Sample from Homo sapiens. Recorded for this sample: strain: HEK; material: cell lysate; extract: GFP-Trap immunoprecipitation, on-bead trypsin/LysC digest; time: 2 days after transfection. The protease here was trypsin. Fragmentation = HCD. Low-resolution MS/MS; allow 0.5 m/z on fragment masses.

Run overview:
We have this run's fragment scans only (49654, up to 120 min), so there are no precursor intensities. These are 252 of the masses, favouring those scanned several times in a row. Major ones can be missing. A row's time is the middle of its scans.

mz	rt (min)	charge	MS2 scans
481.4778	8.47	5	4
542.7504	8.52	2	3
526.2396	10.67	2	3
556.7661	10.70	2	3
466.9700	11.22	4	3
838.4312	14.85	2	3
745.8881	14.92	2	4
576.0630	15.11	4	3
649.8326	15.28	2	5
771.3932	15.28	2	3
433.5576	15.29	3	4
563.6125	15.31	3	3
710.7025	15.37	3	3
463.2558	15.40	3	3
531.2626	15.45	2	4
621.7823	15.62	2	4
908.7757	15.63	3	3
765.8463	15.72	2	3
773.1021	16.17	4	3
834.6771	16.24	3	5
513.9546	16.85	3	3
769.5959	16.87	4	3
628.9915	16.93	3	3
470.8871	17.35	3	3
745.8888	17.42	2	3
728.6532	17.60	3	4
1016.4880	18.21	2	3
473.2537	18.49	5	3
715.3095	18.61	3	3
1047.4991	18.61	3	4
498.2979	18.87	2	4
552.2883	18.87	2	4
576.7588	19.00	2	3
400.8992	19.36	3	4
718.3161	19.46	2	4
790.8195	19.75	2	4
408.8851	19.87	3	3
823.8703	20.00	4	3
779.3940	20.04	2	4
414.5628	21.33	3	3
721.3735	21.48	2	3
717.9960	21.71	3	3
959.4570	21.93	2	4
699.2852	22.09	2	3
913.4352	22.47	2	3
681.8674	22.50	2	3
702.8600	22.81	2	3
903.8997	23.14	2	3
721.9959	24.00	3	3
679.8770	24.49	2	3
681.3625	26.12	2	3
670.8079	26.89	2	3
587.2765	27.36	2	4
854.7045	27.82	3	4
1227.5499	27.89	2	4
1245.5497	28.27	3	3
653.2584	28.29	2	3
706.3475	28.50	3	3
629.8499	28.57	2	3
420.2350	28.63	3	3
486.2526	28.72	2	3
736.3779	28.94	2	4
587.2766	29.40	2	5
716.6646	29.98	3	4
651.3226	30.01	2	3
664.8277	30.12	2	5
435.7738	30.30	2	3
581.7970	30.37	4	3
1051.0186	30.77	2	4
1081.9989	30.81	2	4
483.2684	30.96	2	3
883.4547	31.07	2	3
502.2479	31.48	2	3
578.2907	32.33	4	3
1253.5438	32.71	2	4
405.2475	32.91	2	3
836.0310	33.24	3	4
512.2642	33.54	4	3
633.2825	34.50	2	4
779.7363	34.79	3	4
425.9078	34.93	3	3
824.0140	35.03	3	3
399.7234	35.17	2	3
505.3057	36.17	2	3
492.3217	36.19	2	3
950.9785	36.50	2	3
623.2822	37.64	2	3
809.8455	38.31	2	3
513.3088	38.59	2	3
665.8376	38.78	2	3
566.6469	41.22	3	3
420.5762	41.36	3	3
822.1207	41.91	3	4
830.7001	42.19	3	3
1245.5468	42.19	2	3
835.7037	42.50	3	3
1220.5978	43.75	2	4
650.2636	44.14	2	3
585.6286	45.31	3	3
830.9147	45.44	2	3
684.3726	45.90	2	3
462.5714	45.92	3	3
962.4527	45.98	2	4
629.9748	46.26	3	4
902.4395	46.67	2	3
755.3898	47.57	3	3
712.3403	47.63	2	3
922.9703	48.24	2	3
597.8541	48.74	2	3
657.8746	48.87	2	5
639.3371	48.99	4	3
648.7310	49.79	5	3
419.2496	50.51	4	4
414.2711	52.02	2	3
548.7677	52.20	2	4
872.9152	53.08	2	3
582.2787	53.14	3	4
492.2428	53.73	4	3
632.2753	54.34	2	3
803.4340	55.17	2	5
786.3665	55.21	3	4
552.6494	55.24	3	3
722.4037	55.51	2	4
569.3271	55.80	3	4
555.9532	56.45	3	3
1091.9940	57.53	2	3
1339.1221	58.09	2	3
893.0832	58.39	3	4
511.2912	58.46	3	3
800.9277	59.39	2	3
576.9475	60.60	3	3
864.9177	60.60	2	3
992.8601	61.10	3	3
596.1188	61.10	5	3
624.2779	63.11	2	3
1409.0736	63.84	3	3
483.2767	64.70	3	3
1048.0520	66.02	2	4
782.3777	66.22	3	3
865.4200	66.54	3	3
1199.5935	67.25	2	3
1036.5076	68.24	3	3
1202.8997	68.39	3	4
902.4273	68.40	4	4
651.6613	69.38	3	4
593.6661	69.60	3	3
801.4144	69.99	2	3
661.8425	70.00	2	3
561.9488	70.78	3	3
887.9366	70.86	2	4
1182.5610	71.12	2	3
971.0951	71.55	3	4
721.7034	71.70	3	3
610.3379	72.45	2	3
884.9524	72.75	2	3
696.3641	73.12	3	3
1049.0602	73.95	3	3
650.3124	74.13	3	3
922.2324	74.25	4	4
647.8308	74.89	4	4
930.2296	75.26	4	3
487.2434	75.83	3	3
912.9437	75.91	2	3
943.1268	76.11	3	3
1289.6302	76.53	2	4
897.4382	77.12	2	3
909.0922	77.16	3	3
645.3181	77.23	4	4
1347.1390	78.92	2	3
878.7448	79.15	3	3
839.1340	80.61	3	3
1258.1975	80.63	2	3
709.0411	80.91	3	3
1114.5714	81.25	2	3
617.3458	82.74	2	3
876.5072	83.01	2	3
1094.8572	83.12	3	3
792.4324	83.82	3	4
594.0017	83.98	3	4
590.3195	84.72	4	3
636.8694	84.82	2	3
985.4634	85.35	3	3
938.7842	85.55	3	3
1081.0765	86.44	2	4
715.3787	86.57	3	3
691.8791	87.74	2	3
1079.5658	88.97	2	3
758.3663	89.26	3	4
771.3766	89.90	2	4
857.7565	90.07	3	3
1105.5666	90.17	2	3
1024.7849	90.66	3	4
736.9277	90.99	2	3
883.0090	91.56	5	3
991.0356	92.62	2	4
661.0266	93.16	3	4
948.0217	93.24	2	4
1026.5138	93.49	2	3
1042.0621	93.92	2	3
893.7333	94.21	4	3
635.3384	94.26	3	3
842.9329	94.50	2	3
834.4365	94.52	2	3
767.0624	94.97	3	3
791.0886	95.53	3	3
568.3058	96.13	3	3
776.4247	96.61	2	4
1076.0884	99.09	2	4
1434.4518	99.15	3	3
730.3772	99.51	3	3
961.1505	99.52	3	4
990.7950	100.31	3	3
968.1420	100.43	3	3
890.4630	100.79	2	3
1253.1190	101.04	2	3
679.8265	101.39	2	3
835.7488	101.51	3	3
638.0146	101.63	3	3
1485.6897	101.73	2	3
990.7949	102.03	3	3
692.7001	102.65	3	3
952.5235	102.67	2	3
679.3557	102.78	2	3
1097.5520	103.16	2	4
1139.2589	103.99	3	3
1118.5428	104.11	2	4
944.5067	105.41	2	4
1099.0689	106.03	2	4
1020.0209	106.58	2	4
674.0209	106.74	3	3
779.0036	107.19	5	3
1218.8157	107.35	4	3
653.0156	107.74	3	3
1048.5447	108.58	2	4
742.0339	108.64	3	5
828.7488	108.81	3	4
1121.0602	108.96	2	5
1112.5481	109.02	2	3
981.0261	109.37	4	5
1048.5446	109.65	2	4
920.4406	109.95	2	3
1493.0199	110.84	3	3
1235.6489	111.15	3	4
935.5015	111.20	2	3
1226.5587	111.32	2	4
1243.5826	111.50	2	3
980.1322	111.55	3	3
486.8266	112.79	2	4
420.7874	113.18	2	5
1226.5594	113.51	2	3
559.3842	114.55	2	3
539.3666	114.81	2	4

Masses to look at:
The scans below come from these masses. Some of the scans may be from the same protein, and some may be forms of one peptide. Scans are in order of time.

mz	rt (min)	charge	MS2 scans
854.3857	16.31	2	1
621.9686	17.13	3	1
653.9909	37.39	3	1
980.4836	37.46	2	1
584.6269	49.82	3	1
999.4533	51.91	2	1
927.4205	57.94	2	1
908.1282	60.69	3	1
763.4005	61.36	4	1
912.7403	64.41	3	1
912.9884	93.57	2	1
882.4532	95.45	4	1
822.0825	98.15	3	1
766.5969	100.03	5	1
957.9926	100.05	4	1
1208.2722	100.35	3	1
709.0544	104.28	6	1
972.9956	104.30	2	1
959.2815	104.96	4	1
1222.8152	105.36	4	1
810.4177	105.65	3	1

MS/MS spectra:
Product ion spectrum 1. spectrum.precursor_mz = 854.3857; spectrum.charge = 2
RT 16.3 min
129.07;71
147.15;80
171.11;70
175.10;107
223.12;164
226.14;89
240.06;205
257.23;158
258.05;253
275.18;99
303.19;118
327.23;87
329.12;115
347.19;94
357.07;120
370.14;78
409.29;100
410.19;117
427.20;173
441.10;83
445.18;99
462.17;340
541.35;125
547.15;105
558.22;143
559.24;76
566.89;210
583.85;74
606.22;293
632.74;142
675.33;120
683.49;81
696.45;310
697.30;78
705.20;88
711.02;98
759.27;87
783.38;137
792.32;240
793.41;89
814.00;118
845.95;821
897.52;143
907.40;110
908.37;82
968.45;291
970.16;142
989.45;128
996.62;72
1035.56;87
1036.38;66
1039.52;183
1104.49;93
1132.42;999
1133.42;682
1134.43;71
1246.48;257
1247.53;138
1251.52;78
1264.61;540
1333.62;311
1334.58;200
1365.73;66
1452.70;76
Potential peptides: {"TSSVSNPQDSVGSPCSR": 0.90}
From: Paxillin (PXN, P49023)
Fragment matches:
| m/z | ion |
|---|---|
| 175.10 | y1 |
| 606.22 | y6 |
| 705.20 | y7 |
| 792.32 | y8 |
| 907.40 | y9 |
| 1132.42 | y11 |
| 566.89 | y11(2+) |
| 1333.62 | y13 |
| 171.11 | b2-H2O |
| 258.05 | b3-H2O |
| 357.07 | b4-H2O |
| 558.22 | b6-H2O |
| 783.38 | b8-H2O |
| 347.19 | a4 |
| 462.17 | y4 or b5 |
| 1246.48 | y12 or b13 |
| 793.41 | y8+i |
| 908.37 | y9+i |
| 1133.42 | y11+i |
| 1334.58 | y13+i |

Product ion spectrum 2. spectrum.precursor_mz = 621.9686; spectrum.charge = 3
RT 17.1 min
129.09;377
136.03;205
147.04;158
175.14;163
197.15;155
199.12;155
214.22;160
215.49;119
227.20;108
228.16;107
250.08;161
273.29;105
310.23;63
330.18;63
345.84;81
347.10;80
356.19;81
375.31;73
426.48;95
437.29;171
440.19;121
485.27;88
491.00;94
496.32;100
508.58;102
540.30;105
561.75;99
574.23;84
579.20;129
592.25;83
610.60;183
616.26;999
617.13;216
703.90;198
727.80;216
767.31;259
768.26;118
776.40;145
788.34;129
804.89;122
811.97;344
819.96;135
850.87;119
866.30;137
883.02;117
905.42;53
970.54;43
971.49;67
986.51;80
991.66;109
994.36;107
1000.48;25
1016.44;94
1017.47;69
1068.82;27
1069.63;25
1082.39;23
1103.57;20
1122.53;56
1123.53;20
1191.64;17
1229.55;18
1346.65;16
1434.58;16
Potential peptides: {"QLTDFHKQVTSAEECK": 0.90}
From: Transportin-3 (TNPO3, Q9Y5L0)
Fragment matches:
| m/z | ion |
|---|---|
| 147.04 | y1 |
| 250.08 | y2 |
| 579.20 | y5 |
| 767.31 | y7 |
| 866.30 | y8 |
| 994.36 | y9 |
| 1122.53 | y10 |
| 561.75 | y10(2+) |
| 703.90 | y12(2+) |
| 811.97 | y14(2+) |
| 129.09 | y1-H2O |
| 440.19 | b4-H2O |
| 540.30 | b9-H2O(2+) |
| 850.87 | b15-NH3(2+) or b15-H2O(2+) |
| 616.26 | precursor-H2O(3+) |
| 768.26 | y7+i |
| 1123.53 | y10+i |

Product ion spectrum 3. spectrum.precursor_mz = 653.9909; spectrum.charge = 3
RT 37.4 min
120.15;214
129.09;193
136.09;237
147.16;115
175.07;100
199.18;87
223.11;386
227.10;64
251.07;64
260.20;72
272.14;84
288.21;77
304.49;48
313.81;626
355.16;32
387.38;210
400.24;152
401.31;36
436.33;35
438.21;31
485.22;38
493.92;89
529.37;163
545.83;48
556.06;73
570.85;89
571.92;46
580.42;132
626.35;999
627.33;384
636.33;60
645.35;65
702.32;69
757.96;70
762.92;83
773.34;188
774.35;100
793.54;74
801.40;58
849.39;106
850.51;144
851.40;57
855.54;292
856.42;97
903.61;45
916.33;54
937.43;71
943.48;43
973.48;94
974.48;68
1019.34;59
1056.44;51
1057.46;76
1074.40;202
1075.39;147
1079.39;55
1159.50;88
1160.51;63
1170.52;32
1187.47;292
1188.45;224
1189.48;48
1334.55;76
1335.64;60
Potential peptides: {"SYGQDHLDTGLFPEKPR": 0.99}
From: Sodium-dependent multivitamin transporter (SLC5A6, Q9Y289)
Fragment matches:
| m/z | ion |
|---|---|
| 175.07 | y1 |
| 272.14 | y2 |
| 400.24 | y3 |
| 529.37 | y4 |
| 626.35 | y5 |
| 313.81 | y5(2+) |
| 773.34 | y6 |
| 943.48 | y8 |
| 1159.50 | y10 |
| 580.42 | y10(2+) |
| 762.92 | y13(2+) |
| 855.54 | y15(2+) |
| 570.85 | y15(3+) |
| 937.43 | y16(2+) |
| 251.07 | b2 |
| 801.40 | b7 |
| 916.33 | b8 |
| 1074.40 | b10 |
| 1187.47 | b11 |
| 1334.55 | b12 |
| 1056.44 | b10-H2O |
| 1057.46 | b10-NH3 |
| 1170.52 | b11-NH3 |
| 223.11 | a2 |
| 387.38 | y6(2+) or y10(3+) |
| 120.15 | F immonium |
| 136.09 | Y immonium |
| 627.33 | y5+i |
| 774.35 | y6+i |
| 1075.39 | b10+i |
| 1160.51 | y10+i |
| 1188.45 | b11+i |
| 1335.64 | b12+i |

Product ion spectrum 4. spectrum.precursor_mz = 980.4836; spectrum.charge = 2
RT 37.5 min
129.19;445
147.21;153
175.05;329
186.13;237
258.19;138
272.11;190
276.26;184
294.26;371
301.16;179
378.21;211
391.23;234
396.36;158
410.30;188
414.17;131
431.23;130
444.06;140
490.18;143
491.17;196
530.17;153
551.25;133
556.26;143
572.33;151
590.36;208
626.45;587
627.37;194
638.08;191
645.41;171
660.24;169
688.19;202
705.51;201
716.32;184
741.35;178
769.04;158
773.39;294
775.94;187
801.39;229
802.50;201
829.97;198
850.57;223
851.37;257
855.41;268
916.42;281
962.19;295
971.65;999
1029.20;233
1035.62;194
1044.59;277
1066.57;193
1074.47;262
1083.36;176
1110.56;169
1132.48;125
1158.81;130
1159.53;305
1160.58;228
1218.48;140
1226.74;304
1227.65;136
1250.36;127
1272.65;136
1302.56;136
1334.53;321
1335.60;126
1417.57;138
Same neutral mass as scan 3, in a different charge state and at about the same time. Recurring here: that scan's b10, b12, y1, y2, y5, y6, y10 and y15(2+).
Potential peptides: {"SYGQDHLDTGLFPEKPR": 0.99}
From: Sodium-dependent multivitamin transporter (SLC5A6, Q9Y289)
Fragment matches:
| m/z | ion |
|---|---|
| 175.05 | y1 |
| 272.11 | y2 |
| 626.45 | y5 |
| 773.39 | y6 |
| 1044.59 | y9 |
| 1159.53 | y10 |
| 1272.65 | y11 |
| 705.51 | y12(2+) |
| 855.41 | y15(2+) |
| 551.25 | b5 |
| 688.19 | b6 |
| 801.39 | b7 |
| 916.42 | b8 |
| 1074.47 | b10 |
| 1334.53 | b12 |
| 660.24 | a6 |
| 971.65 | precursor-H2O(2+) |
| 627.37 | y5+i |
| 1160.58 | y10+i |
| 1335.60 | b12+i |

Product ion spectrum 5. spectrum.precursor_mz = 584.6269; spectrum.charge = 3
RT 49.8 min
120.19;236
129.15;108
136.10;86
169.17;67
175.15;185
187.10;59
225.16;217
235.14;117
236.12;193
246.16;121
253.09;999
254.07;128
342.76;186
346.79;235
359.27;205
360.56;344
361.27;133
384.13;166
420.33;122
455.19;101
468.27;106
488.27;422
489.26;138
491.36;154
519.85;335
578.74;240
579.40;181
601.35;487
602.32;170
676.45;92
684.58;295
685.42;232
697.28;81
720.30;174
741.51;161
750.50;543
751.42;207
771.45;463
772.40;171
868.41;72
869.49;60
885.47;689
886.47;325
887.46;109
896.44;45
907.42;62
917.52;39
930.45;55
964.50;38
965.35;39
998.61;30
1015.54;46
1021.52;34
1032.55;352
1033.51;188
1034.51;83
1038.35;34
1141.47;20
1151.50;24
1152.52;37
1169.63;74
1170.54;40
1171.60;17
Potential peptides: {"DHMAQHFNGLLEIAR": 0.99}
From: Transportin-3 (TNPO3, Q9Y5L0)
Fragment matches:
| m/z | ion |
|---|---|
| 175.15 | y1 |
| 246.16 | y2 |
| 359.27 | y3 |
| 488.27 | y4 |
| 601.35 | y5 |
| 771.45 | y7 |
| 885.47 | y8 |
| 1032.55 | y9 |
| 1169.63 | y10 |
| 750.50 | y13(2+) |
| 253.09 | b2 |
| 384.13 | b3 |
| 455.19 | b4 |
| 720.30 | b6 |
| 360.56 | b6(2+) |
| 491.36 | b8(2+) |
| 1038.35 | b9 |
| 519.85 | b9(2+) |
| 1151.50 | b10 |
| 697.28 | b12(2+) |
| 868.41 | y8-NH3 |
| 1015.54 | y9-NH3 |
| 1152.52 | y10-NH3 |
| 741.51 | y13-H2O(2+) |
| 235.14 | b2-H2O |
| 225.16 | a2 |
| 578.74 | precursor-H2O(3+) |
| 120.19 | F immonium |
| 489.26 | y4+i |
| 602.32 | y5+i |
| 772.40 | y7+i |
| 886.47 | y8+i |
| 1033.51 | y9+i |
| 1170.54 | y10+i |

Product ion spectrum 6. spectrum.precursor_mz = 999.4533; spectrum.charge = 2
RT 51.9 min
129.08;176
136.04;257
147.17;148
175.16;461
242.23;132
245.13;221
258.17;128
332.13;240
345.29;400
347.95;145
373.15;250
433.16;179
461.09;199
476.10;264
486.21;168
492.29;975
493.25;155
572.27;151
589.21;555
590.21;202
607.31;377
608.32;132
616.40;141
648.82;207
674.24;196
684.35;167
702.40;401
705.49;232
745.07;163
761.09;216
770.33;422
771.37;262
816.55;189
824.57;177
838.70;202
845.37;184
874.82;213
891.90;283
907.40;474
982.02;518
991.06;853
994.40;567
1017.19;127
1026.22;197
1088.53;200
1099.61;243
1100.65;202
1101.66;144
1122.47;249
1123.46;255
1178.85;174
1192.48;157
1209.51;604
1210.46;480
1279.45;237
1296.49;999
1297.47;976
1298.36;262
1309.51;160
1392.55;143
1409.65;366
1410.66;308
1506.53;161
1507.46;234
Potential peptides: {"LCDEQLSSQSHYDFGLR": 0.90}
From: Cytoplasmic dynein 1 heavy chain 1 (DYNC1H1, Q14204)
Fragment matches:
| m/z | ion |
|---|---|
| 175.16 | y1 |
| 345.29 | y3 |
| 492.29 | y4 |
| 607.31 | y5 |
| 770.33 | y6 |
| 907.40 | y7 |
| 994.40 | y8 |
| 1122.47 | y9 |
| 1209.51 | y10 |
| 1296.49 | y11 |
| 648.82 | y11(2+) |
| 1409.65 | y12 |
| 705.49 | y12(2+) |
| 891.90 | y15(2+) |
| 332.13 | b3 |
| 461.09 | b4 |
| 589.21 | b5 |
| 702.40 | b6 |
| 1506.53 | b13 |
| 1192.48 | y10-NH3 |
| 572.27 | b5-NH3 |
| 684.35 | b6-H2O |
| 433.16 | a4 |
| 674.24 | a6 |
| 136.04 | Y immonium |
| 493.25 | y4+i |
| 590.21 | b5+i |
| 608.32 | y5+i |
| 1210.46 | y10+i |
| 1297.47 | y11+i |
| 1410.66 | y12+i |

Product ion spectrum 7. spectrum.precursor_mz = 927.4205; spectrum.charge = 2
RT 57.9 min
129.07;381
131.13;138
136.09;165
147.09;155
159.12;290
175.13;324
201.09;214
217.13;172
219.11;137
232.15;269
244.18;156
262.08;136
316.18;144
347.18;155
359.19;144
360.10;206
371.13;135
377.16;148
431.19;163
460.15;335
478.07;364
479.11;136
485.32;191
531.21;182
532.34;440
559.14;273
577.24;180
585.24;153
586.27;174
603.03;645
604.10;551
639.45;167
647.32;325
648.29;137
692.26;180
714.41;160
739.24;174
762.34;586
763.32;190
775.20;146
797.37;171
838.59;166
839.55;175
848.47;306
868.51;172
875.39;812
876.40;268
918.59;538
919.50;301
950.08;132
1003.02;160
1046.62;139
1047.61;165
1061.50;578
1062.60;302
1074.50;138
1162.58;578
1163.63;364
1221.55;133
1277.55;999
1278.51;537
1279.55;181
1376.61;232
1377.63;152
Potential peptides: {"SACDTVDTWLDDTAKGR": 0.90}
From: Cytoplasmic dynein 1 heavy chain 1 (DYNC1H1, Q14204)
Fragment matches:
| m/z | ion |
|---|---|
| 175.13 | y1 |
| 232.15 | y2 |
| 431.19 | y4 |
| 532.34 | y5 |
| 647.32 | y6 |
| 762.34 | y7 |
| 875.39 | y8 |
| 1061.50 | y9 |
| 531.21 | y9(2+) |
| 1162.58 | y10 |
| 1277.55 | y11 |
| 639.45 | y11(2+) |
| 1376.61 | y12 |
| 797.37 | y14(2+) |
| 848.47 | y15(2+) |
| 262.08 | b3 |
| 377.16 | b4 |
| 478.07 | b5 |
| 577.24 | b6 |
| 692.26 | b7 |
| 244.18 | b3-H2O |
| 359.19 | b4-H2O |
| 460.15 | b5-H2O |
| 559.14 | b6-H2O |
| 775.20 | b8-H2O |
| 1074.50 | b10-H2O |
| 131.13 | a2 |
| 360.10 | y3 or b4-NH3 |
| 918.59 | precursor-H2O(2+) |
| 479.11 | b5+i |
| 648.29 | y6+i |
| 763.32 | y7+i |
| 876.40 | y8+i |
| 1062.60 | y9+i |
| 1163.63 | y10+i |
| 1278.51 | y11+i |
| 1377.63 | y12+i |

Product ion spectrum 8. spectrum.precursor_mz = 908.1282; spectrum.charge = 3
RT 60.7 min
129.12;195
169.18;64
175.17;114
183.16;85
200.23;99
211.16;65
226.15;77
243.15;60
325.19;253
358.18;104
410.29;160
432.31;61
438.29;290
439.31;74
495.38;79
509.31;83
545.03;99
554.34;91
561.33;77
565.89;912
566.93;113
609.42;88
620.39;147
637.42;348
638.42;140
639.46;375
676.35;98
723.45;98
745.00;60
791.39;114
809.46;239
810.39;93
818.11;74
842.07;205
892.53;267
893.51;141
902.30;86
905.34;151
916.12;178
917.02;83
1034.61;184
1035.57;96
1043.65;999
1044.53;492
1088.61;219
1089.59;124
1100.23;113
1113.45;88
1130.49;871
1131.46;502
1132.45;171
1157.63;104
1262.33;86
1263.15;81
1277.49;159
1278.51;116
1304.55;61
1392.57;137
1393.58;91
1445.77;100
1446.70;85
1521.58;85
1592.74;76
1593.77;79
Potential peptides: {"KAPLNIPGTPVLEDFPQNDDEKER": 0.99}
From: Condensin complex subunit 2 (NCAPH, Q15003)
Fragment matches:
| m/z | ion |
|---|---|
| 175.17 | y1 |
| 432.31 | y3 |
| 561.33 | y4 |
| 676.35 | y5 |
| 905.34 | y7 |
| 1130.49 | y9 |
| 565.89 | y9(2+) |
| 1277.49 | y10 |
| 639.46 | y10(2+) |
| 1392.57 | y11 |
| 1521.58 | y12 |
| 818.11 | y13(2+) |
| 916.12 | y15(2+) |
| 1043.65 | y18(2+) |
| 1100.23 | y19(2+) |
| 1262.33 | y22(2+) |
| 842.07 | y22(3+) |
| 200.23 | b2 |
| 410.29 | b4 |
| 637.42 | b6 |
| 892.53 | b9 |
| 495.38 | b10(2+) |
| 1088.61 | b11 |
| 545.03 | b11(2+) |
| 1445.77 | b14 |
| 723.45 | b14(2+) |
| 1592.74 | b15 |
| 1113.45 | y9-NH3 |
| 1034.61 | y18-H2O(2+) |
| 183.16 | b2-NH3 |
| 620.39 | b6-NH3 |
| 609.42 | a6 |
| 791.39 | y6 or b8 |
| 902.30 | precursor-H2O(3+) |
| 638.42 | b6+i |
| 893.51 | b9+i |
| 1089.59 | b11+i |
| 1131.46 | y9+i |
| 1278.51 | y10+i |
| 1393.58 | y11+i |
| 1446.70 | b14+i |
| 1593.77 | b15+i |

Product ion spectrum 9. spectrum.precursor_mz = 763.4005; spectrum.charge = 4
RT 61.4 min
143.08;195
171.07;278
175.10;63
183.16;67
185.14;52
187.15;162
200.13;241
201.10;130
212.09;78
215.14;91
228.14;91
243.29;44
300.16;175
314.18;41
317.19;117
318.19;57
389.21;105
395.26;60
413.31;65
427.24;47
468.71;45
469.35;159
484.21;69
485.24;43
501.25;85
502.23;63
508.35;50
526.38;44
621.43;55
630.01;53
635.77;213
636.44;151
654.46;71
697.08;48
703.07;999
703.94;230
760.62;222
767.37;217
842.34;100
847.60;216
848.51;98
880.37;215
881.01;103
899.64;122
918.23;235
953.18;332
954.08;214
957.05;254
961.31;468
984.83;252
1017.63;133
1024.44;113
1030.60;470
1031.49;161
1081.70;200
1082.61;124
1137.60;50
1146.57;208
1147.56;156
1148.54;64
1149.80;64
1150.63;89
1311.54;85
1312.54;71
Potential peptides: {"VAELLLLHGAEPNCADPATLTRPVHDAAR": 0.90}
From: Cyclin-dependent kinase inhibitor 2A (CDKN2A, P42771) (or a close relative)
Fragment matches:
| m/z | ion |
|---|---|
| 175.10 | y1 |
| 317.19 | y3 |
| 654.46 | y12(2+) |
| 703.07 | y13(2+) |
| 760.62 | y14(2+) |
| 847.60 | y16(2+) |
| 953.18 | y18(2+) |
| 635.77 | y18(3+) |
| 1081.70 | y21(2+) |
| 767.37 | y22(3+) |
| 880.37 | y25(3+) |
| 961.31 | y27(3+) |
| 984.83 | y28(3+) |
| 171.07 | b2 |
| 300.16 | b3 |
| 413.31 | b4 |
| 526.38 | b5 |
| 1146.57 | b11 |
| 228.14 | y2-H2O |
| 395.26 | b4-H2O |
| 508.35 | b5-H2O |
| 621.43 | b6-H2O |
| 143.08 | a2 |
| 1017.63 | b10 or y19(2+) |
| 1147.56 | b11+i |

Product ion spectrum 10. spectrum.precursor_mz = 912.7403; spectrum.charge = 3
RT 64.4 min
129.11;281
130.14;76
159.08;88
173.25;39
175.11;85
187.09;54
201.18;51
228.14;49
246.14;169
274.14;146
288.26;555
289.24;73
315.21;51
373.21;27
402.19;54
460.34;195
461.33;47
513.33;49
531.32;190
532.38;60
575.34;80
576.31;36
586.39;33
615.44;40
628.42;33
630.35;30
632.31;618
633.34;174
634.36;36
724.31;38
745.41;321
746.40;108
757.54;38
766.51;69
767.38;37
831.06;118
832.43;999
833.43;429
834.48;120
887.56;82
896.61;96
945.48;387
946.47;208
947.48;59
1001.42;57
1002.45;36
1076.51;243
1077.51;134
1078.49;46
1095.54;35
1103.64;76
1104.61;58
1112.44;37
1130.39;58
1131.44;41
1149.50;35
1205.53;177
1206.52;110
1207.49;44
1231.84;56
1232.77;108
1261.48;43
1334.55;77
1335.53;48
Potential peptides: {"SWKEPCQVQSCQEE[-18.0106]M[+15.9949]ISLGDGDIR": 0.25, "SWKEPCQVQSCQE[-18.0106]EM[+15.9949]ISLGDGDIR": 0.05, "SWKEPCQVQS[-18.0106]CQEEM[+15.9949]ISLGDGDIR": 0.05}
From: Condensin complex subunit 2 (NCAPH, Q15003), if the peptide is right
Fragment matches under the best match:
| m/z | ion |
|---|---|
| 175.11 | y1 |
| 288.26 | y2 |
| 460.34 | y4 |
| 575.34 | y5 |
| 632.31 | y6 |
| 745.41 | y7 |
| 373.21 | y7(2+) |
| 832.43 | y8 |
| 945.48 | y9 |
| 1103.64 | y20(2+) |
| 274.14 | b2 |
| 402.19 | b3 |
| 531.32 | b4 |
| 628.42 | b5 |
| 896.61 | b15(2+) |
| 513.33 | b4-H2O |
| 887.56 | b15-H2O(2+) |
| 246.14 | a2 |
| 159.08 | W immonium |
| 461.33 | y4+i |
| 532.38 | b4+i |
| 576.31 | y5+i |
| 633.34 | y6+i |
| 746.40 | y7+i |
| 833.43 | y8+i |
| 946.47 | y9+i |

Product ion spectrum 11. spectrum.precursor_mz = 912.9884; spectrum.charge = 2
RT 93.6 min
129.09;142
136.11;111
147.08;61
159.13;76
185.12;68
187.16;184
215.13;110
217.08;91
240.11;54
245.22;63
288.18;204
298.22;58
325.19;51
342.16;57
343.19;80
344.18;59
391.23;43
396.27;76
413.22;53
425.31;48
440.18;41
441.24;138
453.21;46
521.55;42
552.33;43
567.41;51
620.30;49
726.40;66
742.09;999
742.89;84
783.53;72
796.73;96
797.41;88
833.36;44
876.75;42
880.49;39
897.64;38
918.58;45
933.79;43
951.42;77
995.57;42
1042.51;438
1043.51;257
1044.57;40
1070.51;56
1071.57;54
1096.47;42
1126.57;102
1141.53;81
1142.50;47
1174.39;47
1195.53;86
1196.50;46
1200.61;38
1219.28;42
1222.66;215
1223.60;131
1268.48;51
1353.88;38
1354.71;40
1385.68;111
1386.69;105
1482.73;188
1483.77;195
Potential peptides: {"TIQPPFVPTLCGPADLR": 0.90}
From: Serine/threonine-protein kinase N3 (PKN3, Q6P5Z2)
Fragment matches:
| m/z | ion |
|---|---|
| 288.18 | y2 |
| 1042.51 | y10 |
| 1141.53 | y11 |
| 1385.68 | y13 |
| 1482.73 | y14 |
| 742.09 | y14(2+) |
| 215.13 | b2 |
| 343.19 | b3 |
| 440.18 | b4 |
| 783.53 | b7 |
| 880.49 | b8 |
| 325.19 | b3-H2O |
| 187.16 | a2 |
| 797.41 | y15-H2O(2+) or y15-NH3(2+) |
| 1043.51 | y10+i |
| 1142.50 | y11+i |
| 1386.69 | y13+i |
| 1483.77 | y14+i |

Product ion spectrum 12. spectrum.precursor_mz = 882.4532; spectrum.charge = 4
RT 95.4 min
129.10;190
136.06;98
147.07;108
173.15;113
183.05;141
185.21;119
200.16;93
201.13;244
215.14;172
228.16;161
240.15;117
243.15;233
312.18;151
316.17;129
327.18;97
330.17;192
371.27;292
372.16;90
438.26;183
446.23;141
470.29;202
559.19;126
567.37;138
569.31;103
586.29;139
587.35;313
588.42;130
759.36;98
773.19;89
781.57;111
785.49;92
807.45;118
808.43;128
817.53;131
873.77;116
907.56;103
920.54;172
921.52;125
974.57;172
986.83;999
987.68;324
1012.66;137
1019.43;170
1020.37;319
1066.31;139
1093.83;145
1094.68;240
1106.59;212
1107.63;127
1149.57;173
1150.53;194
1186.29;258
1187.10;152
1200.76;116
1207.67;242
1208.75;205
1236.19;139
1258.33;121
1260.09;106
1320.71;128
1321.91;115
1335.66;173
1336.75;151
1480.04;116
Potential peptides: {"LEQVVPAFQDLVYGWNRHEVASVEGDPVIMK as its M+1 isotope": 0.80, "LEQVVPAFQDLVYGWN[Deamidated]RHEVASVEGDPVIMK": 0.10}
From: Nondiscriminating glutamyl-tRNA synthetase EARS2, mitochondrial (EARS2, Q5JPH6)
Fragment matches under the best match:
| m/z | ion |
|---|---|
| 147.07 | y1 |
| 587.35 | y5 |
| 759.36 | y7 |
| 986.83 | y26(3+) |
| 243.15 | b2 |
| 371.27 | b3 |
| 470.29 | b4 |
| 569.31 | b5 |
| 873.77 | b15(2+) |
| 129.10 | y1-H2O |
| 215.14 | a2 |
| 1012.66 | y18(2+) or b9 |
| 136.06 | Y immonium |
| 372.16 | b3+i |
| 588.42 | y5+i |

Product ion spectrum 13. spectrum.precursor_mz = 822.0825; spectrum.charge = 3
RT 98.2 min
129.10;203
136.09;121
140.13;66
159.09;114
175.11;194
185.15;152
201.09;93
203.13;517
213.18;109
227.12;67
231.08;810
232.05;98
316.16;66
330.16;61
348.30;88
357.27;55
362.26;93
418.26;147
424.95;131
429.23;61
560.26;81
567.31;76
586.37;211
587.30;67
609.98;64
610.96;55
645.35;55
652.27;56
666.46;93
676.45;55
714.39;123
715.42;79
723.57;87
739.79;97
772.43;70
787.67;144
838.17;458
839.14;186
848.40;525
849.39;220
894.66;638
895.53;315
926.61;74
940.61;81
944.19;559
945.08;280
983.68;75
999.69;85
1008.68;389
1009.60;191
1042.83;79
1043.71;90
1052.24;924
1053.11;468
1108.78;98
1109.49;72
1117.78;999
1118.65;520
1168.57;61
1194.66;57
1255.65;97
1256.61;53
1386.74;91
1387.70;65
Potential peptides: {"TEMSEVLTEILRVDPAFDKDR": 0.99}
From: Mitochondrial import inner membrane translocase subunit TIM44 (TIMM44, O43615)
Fragment matches:
| m/z | ion |
|---|---|
| 175.11 | y1 |
| 418.26 | y3 |
| 848.40 | y7 |
| 424.95 | y7(2+) |
| 609.98 | y10(2+) |
| 666.46 | y11(2+) |
| 787.67 | y13(2+) |
| 838.17 | y14(2+) |
| 894.66 | y15(2+) |
| 944.19 | y16(2+) |
| 1008.68 | y17(2+) |
| 1052.24 | y18(2+) |
| 1117.78 | y19(2+) |
| 231.08 | b2 |
| 362.26 | b3 |
| 567.31 | b10(2+) |
| 999.69 | y17-H2O(2+) |
| 1108.78 | y19-H2O(2+) |
| 213.18 | b2-H2O |
| 560.26 | b5-H2O |
| 772.43 | b7-H2O |
| 203.13 | a2 |
| 714.39 | y12-NH3(2+) or y12-H2O(2+) |
| 849.39 | y7+i |

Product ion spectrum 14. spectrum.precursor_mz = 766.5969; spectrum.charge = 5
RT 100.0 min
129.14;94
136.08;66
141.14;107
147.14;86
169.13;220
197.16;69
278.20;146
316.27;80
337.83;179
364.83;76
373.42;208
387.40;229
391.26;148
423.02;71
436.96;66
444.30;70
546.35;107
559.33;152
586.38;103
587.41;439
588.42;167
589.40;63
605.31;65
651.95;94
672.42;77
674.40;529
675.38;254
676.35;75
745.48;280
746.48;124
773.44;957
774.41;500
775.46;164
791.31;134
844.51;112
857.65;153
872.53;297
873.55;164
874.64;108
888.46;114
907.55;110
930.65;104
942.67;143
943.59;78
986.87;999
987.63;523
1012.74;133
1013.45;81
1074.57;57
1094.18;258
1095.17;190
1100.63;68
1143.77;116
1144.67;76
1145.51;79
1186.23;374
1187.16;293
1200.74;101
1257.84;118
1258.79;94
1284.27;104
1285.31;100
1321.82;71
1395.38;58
Potential peptides: {"FRLEQVVPAFQDLVYGWNRHEVASVEGDPVIMK": 0.99}
From: Nondiscriminating glutamyl-tRNA synthetase EARS2, mitochondrial (EARS2, Q5JPH6)
Fragment matches:
| m/z | ion |
|---|---|
| 147.14 | y1 |
| 278.20 | y2 |
| 391.26 | y3 |
| 587.41 | y5 |
| 888.46 | y8 |
| 1074.57 | y10 |
| 1145.51 | y11 |
| 1012.74 | y18(2+) |
| 1094.18 | y19(2+) |
| 1143.77 | y20(2+) |
| 1257.84 | y22(2+) |
| 1321.82 | y23(2+) |
| 1395.38 | y24(2+) |
| 930.65 | y24(3+) |
| 986.87 | y26(3+) |
| 546.35 | b4 |
| 674.40 | b5 |
| 337.83 | b5(2+) |
| 773.44 | b6 |
| 387.40 | b6(2+) |
| 872.53 | b7 |
| 436.96 | b7(2+) |
| 129.14 | y1-H2O |
| 1284.27 | b21-H2O(2+) |
| 745.48 | a6 |
| 844.51 | a7 |
| 136.08 | Y immonium |
| 588.42 | y5+i |
| 675.38 | b5+i |
| 774.41 | b6+i |
| 873.55 | b7+i |

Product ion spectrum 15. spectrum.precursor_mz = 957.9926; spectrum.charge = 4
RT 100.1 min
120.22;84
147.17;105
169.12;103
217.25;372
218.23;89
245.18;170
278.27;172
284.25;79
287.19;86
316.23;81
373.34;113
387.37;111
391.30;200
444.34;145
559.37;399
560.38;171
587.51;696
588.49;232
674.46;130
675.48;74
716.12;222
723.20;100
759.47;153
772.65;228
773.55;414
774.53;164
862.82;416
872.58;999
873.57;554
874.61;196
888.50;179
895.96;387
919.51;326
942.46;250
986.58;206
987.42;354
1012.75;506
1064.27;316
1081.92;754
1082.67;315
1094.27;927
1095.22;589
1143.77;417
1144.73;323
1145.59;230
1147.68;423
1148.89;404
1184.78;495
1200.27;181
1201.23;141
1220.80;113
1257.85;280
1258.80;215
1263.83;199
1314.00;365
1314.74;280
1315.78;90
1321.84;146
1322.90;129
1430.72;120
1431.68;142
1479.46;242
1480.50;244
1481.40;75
The same neutral mass as scan 14, at another charge and at about the same time. The peaks in common include that scan's y5, y8, y18(2+), y19(2+), y20(2+), y22(2+), y23(2+) and y26(3+).
Potential peptides: {"FRLEQVVPAFQDLVYGWNRHEVASVEGDPVIMK": 0.99}
From: Nondiscriminating glutamyl-tRNA synthetase EARS2, mitochondrial (EARS2, Q5JPH6)
Fragment matches:
| m/z | ion |
|---|---|
| 147.17 | y1 |
| 278.27 | y2 |
| 391.30 | y3 |
| 587.51 | y5 |
| 759.47 | y7 |
| 888.50 | y8 |
| 987.42 | y9 |
| 1012.75 | y18(2+) |
| 1094.27 | y19(2+) |
| 1143.77 | y20(2+) |
| 1200.27 | y21(2+) |
| 1257.85 | y22(2+) |
| 1321.84 | y23(2+) |
| 1479.46 | y26(2+) |
| 986.58 | y26(3+) |
| 674.46 | b5 |
| 773.55 | b6 |
| 387.37 | b6(2+) |
| 872.58 | b7 |
| 716.12 | b12(2+) |
| 772.65 | b13(2+) |
| 862.82 | b21(3+) |
| 895.96 | b22(3+) |
| 919.51 | b23(3+) |
| 1184.78 | b31(3+) |
| 373.34 | y3-H2O |
| 287.19 | b2-NH3 |
| 1081.92 | b28(3+) or b18(2+) |
| 1430.72 | b12 or y25(2+) |
| 120.22 | F immonium |
| 588.49 | y5+i |
| 675.48 | b5+i |
| 774.53 | b6+i |
| 873.57 | b7+i |

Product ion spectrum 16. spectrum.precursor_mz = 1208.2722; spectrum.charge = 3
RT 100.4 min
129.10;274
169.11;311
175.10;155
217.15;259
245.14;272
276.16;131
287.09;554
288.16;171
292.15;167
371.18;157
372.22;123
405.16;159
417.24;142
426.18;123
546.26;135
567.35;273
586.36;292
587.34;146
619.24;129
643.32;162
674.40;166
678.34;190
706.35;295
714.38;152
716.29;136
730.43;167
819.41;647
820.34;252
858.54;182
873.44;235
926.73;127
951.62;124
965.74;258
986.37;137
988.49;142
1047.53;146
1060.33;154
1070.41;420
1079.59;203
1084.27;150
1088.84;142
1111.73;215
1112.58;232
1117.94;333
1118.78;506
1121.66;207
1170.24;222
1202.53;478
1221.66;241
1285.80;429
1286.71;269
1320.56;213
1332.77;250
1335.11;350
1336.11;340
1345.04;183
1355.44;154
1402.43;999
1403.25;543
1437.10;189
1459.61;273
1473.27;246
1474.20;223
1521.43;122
Potential peptides: {"DGIEPGHIPGTVNIPFTDFLSQEGLEKSPEEIR as its M+1 isotope": 0.45, "DGIEPGHIPGTVNIPFTDFLSQ[Deamidated]EGLEKSPEEIR": 0.25, "DGIEPGHIPGTVN[Deamidated]IPFTDFLSQEGLEKSPEEIR": 0.15}
From: 3-mercaptopyruvate sulfurtransferase (MPST, P25325)
Fragment matches under the best match:
| m/z | ion |
|---|---|
| 175.10 | y1 |
| 417.24 | y3 |
| 546.26 | y4 |
| 643.32 | y5 |
| 730.43 | y6 |
| 858.54 | y7 |
| 1111.73 | y19(2+) |
| 1402.43 | y25(2+) |
| 706.35 | b7 |
| 819.41 | b8 |
| 873.44 | b17(2+) |
| 1112.58 | b31(3+) |
| 678.34 | a7 |
| 820.34 | b8+i |

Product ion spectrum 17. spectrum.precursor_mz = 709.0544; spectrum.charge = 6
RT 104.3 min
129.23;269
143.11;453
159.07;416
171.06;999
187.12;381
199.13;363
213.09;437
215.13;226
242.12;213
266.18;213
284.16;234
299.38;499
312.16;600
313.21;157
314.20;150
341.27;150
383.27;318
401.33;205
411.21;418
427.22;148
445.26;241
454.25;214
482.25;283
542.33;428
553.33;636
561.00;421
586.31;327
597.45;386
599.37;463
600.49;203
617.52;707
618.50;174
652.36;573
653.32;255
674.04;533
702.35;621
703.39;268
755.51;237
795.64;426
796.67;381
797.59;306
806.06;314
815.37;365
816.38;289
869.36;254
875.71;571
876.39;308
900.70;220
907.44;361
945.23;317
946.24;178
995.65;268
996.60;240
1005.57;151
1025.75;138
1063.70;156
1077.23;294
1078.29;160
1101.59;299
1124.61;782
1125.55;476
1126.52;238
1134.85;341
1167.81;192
Potential peptides: {"VAAPDVVVPTLDTVRHEALLYTWLAEHKPLVLCGPPGSGK": 0.90}
From: Cytoplasmic dynein 1 heavy chain 1 (DYNC1H1, Q14204)
Fragment matches:
| m/z | ion |
|---|---|
| 445.26 | y5 |
| 542.33 | y6 |
| 599.37 | y7 |
| 702.35 | y8 |
| 815.37 | y9 |
| 1124.61 | y12 |
| 795.64 | y16(2+) |
| 945.23 | y18(2+) |
| 995.65 | y19(2+) |
| 1077.23 | y20(2+) |
| 1134.85 | y31(3+) |
| 171.06 | b2 |
| 242.12 | b3 |
| 454.25 | b5 |
| 553.33 | b6 |
| 652.36 | b7 |
| 900.70 | b17(2+) |
| 427.22 | y5-H2O |
| 143.11 | a2 |
| 159.07 | W immonium |
| 600.49 | y7+i |
| 653.32 | b7+i |
| 703.39 | y8+i |
| 1125.55 | y12+i |

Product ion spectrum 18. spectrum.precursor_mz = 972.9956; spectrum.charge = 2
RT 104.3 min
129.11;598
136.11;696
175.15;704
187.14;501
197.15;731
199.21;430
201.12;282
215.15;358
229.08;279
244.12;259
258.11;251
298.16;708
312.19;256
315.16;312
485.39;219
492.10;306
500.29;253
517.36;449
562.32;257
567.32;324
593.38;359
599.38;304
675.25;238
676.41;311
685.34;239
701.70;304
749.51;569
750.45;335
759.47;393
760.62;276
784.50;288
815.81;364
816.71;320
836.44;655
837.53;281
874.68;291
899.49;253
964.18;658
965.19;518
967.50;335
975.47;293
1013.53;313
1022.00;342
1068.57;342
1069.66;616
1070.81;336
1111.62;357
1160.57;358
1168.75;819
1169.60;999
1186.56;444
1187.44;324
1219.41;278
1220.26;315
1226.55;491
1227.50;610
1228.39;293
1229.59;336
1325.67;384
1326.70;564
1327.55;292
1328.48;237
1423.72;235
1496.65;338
Potential peptides: {"ANEVEQMIRDLEASIAR": 0.90}
From: Cytoplasmic dynein 1 heavy chain 1 (DYNC1H1, Q14204)
Fragment matches:
| m/z | ion |
|---|---|
| 175.15 | y1 |
| 517.36 | y5 |
| 759.47 | y7 |
| 874.68 | y8 |
| 315.16 | b3 |
| 1186.56 | b10 |
| 229.08 | y2-NH3 |
| 500.29 | y5-NH3 |
| 298.16 | b3-NH3 |
| 784.50 | b7-H2O |
| 964.18 | precursor-H2O(2+) |
| 1187.44 | b10+i |

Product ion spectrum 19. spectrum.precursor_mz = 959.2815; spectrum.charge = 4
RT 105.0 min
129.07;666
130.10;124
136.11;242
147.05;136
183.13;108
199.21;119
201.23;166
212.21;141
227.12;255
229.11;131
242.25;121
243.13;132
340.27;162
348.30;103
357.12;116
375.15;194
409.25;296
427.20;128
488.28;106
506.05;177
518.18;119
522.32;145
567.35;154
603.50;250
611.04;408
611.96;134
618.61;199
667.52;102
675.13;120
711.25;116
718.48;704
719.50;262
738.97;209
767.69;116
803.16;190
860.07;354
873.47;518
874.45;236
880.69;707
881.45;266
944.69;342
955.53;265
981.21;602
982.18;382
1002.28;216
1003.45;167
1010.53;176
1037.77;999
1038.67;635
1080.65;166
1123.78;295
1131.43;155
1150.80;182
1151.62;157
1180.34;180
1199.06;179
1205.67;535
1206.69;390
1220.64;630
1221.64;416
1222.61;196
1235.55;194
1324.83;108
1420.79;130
Potential peptides: {"KIAELEMGLLHLQQNIEIPEISLPIHPMITNVAK as its M+1 isotope": 0.90}
From: Cytoplasmic dynein 1 heavy chain 1 (DYNC1H1, Q14204)
Fragment matches:
| m/z | ion |
|---|---|
| 147.05 | y1 |
| 873.47 | y8 |
| 1010.53 | y9 |
| 506.05 | y9(2+) |
| 1123.78 | y10 |
| 1220.64 | y11 |
| 611.04 | y11(2+) |
| 1420.79 | y13 |
| 880.69 | y16(2+) |
| 1131.43 | y30(3+) |
| 242.25 | b2 |
| 1235.55 | b11 |
| 618.61 | b11(2+) |
| 675.13 | b12(2+) |
| 738.97 | b13(2+) |
| 803.16 | b14(2+) |
| 860.07 | b15(2+) |
| 981.21 | b17(2+) |
| 1037.77 | b18(2+) |
| 1150.80 | b20(2+) |
| 129.07 | y1-H2O |
| 1080.65 | b10-H2O |
| 767.69 | b20(3+) or y14(2+) |
| 874.45 | y8+i |
| 1221.64 | y11+i |

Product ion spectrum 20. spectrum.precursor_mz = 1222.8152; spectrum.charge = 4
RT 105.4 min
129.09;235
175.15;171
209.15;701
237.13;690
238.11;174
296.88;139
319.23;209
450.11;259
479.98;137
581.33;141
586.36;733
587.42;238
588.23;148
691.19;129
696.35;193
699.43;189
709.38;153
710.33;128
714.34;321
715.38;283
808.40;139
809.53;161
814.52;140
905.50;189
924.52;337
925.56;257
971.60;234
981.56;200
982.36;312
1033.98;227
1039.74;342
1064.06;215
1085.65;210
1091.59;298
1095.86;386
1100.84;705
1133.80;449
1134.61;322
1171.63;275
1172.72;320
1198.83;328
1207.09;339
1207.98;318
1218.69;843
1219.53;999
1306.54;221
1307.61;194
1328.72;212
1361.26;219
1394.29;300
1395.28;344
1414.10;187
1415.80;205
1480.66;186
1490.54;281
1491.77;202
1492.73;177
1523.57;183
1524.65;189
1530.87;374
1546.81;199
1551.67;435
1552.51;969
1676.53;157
Potential peptides: no confident match

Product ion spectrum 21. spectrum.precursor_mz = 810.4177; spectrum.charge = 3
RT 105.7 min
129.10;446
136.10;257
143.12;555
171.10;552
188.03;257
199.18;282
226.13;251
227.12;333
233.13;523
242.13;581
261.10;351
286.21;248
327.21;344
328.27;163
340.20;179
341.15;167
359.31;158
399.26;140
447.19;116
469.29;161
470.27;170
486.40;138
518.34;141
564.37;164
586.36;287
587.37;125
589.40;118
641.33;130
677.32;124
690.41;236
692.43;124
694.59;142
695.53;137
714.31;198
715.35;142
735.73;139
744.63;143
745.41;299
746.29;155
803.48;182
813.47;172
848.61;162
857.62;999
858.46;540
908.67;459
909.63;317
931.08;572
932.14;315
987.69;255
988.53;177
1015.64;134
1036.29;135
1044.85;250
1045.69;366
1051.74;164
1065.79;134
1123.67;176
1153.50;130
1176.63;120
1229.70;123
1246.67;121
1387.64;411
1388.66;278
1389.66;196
Potential peptides: {"AVAVDLFPQTPHCEMLILFER": 0.90}
From: tRNA (uracil-5-)-methyltransferase homolog A (TRMT2A, Q8IZ69)
Fragment matches:
| m/z | ion |
|---|---|
| 226.13 | y3(2+) |
| 564.37 | y4 |
| 677.32 | y5 |
| 1153.50 | y9 |
| 1387.64 | y11 |
| 694.59 | y11(2+) |
| 857.62 | y14(2+) |
| 931.08 | y15(2+) |
| 987.69 | y16(2+) |
| 1044.85 | y17(2+) |
| 171.10 | b2 |
| 242.13 | b3 |
| 813.47 | b8 |
| 690.41 | b13(2+) |
| 286.21 | y2-H2O |
| 848.61 | y14-H2O(2+) |
| 143.12 | a2 |
| 1388.66 | y11+i |

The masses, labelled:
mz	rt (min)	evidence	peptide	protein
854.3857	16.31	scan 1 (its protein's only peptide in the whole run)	TSSVSNPQDSVGSPCSR	PXN (rests on one peptide)
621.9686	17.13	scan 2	QLTDFHKQVTSAEECK	TNPO3
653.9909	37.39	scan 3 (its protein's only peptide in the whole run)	SYGQDHLDTGLFPEKPR	SLC5A6 (rests on one peptide)
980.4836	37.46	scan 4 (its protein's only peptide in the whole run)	SYGQDHLDTGLFPEKPR	SLC5A6 (rests on one peptide)
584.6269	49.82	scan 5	DHMAQHFNGLLEIAR	TNPO3
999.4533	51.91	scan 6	LCDEQLSSQSHYDFGLR	DYNC1H1
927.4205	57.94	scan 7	SACDTVDTWLDDTAKGR	DYNC1H1
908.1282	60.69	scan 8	KAPLNIPGTPVLEDFPQNDDEKER	NCAPH
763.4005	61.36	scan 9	VAELLLLHGAEPNCADPATLTRPVHDAAR	CDKN2A (or a close relative)
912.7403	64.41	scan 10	SWKEPCQVQSCQEE[-18.0106]M[+15.9949]ISLGDGDIR (only a guess)	NCAPH, if the peptide is right
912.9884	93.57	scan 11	TIQPPFVPTLCGPADLR	PKN3
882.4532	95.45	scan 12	LEQVVPAFQDLVYGWNRHEVASVEGDPVIMK as its M+1 isotope (uncertain)	EARS2
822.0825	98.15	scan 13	TEMSEVLTEILRVDPAFDKDR	TIMM44
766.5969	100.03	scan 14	FRLEQVVPAFQDLVYGWNRHEVASVEGDPVIMK	EARS2
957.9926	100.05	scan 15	FRLEQVVPAFQDLVYGWNRHEVASVEGDPVIMK	EARS2
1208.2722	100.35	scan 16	DGIEPGHIPGTVNIPFTDFLSQEGLEKSPEEIR as its M+1 isotope (modification uncertain)	MPST
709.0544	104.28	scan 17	VAAPDVVVPTLDTVRHEALLYTWLAEHKPLVLCGPPGSGK	DYNC1H1
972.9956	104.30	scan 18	ANEVEQMIRDLEASIAR	DYNC1H1
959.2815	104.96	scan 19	KIAELEMGLLHLQQNIEIPEISLPIHPMITNVAK as its M+1 isotope	DYNC1H1
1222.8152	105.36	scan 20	unlabelled	-
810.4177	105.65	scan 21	AVAVDLFPQTPHCEMLILFER	TRMT2A

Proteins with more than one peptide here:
- Scans 2 and 5: 2 peptides of Transportin-3 (TNPO3, Q9Y5L0). These scans cover residues 532-546 and 894-909 of its 923 residues.
- Scans 6, 7, 17, 18 and 19: 5 peptides of Cytoplasmic dynein 1 heavy chain 1 (DYNC1H1, Q14204). These scans cover residues 185-218, 2075-2091, 2562-2601, 3430-3446 and 4214-4230 of its 4646 residues.
- Scans 12, 14 and 15: 2 peptides of Nondiscriminating glutamyl-tRNA synthetase EARS2, mitochondrial (EARS2, Q5JPH6). These scans cover residues 189-221 of its 523 residues.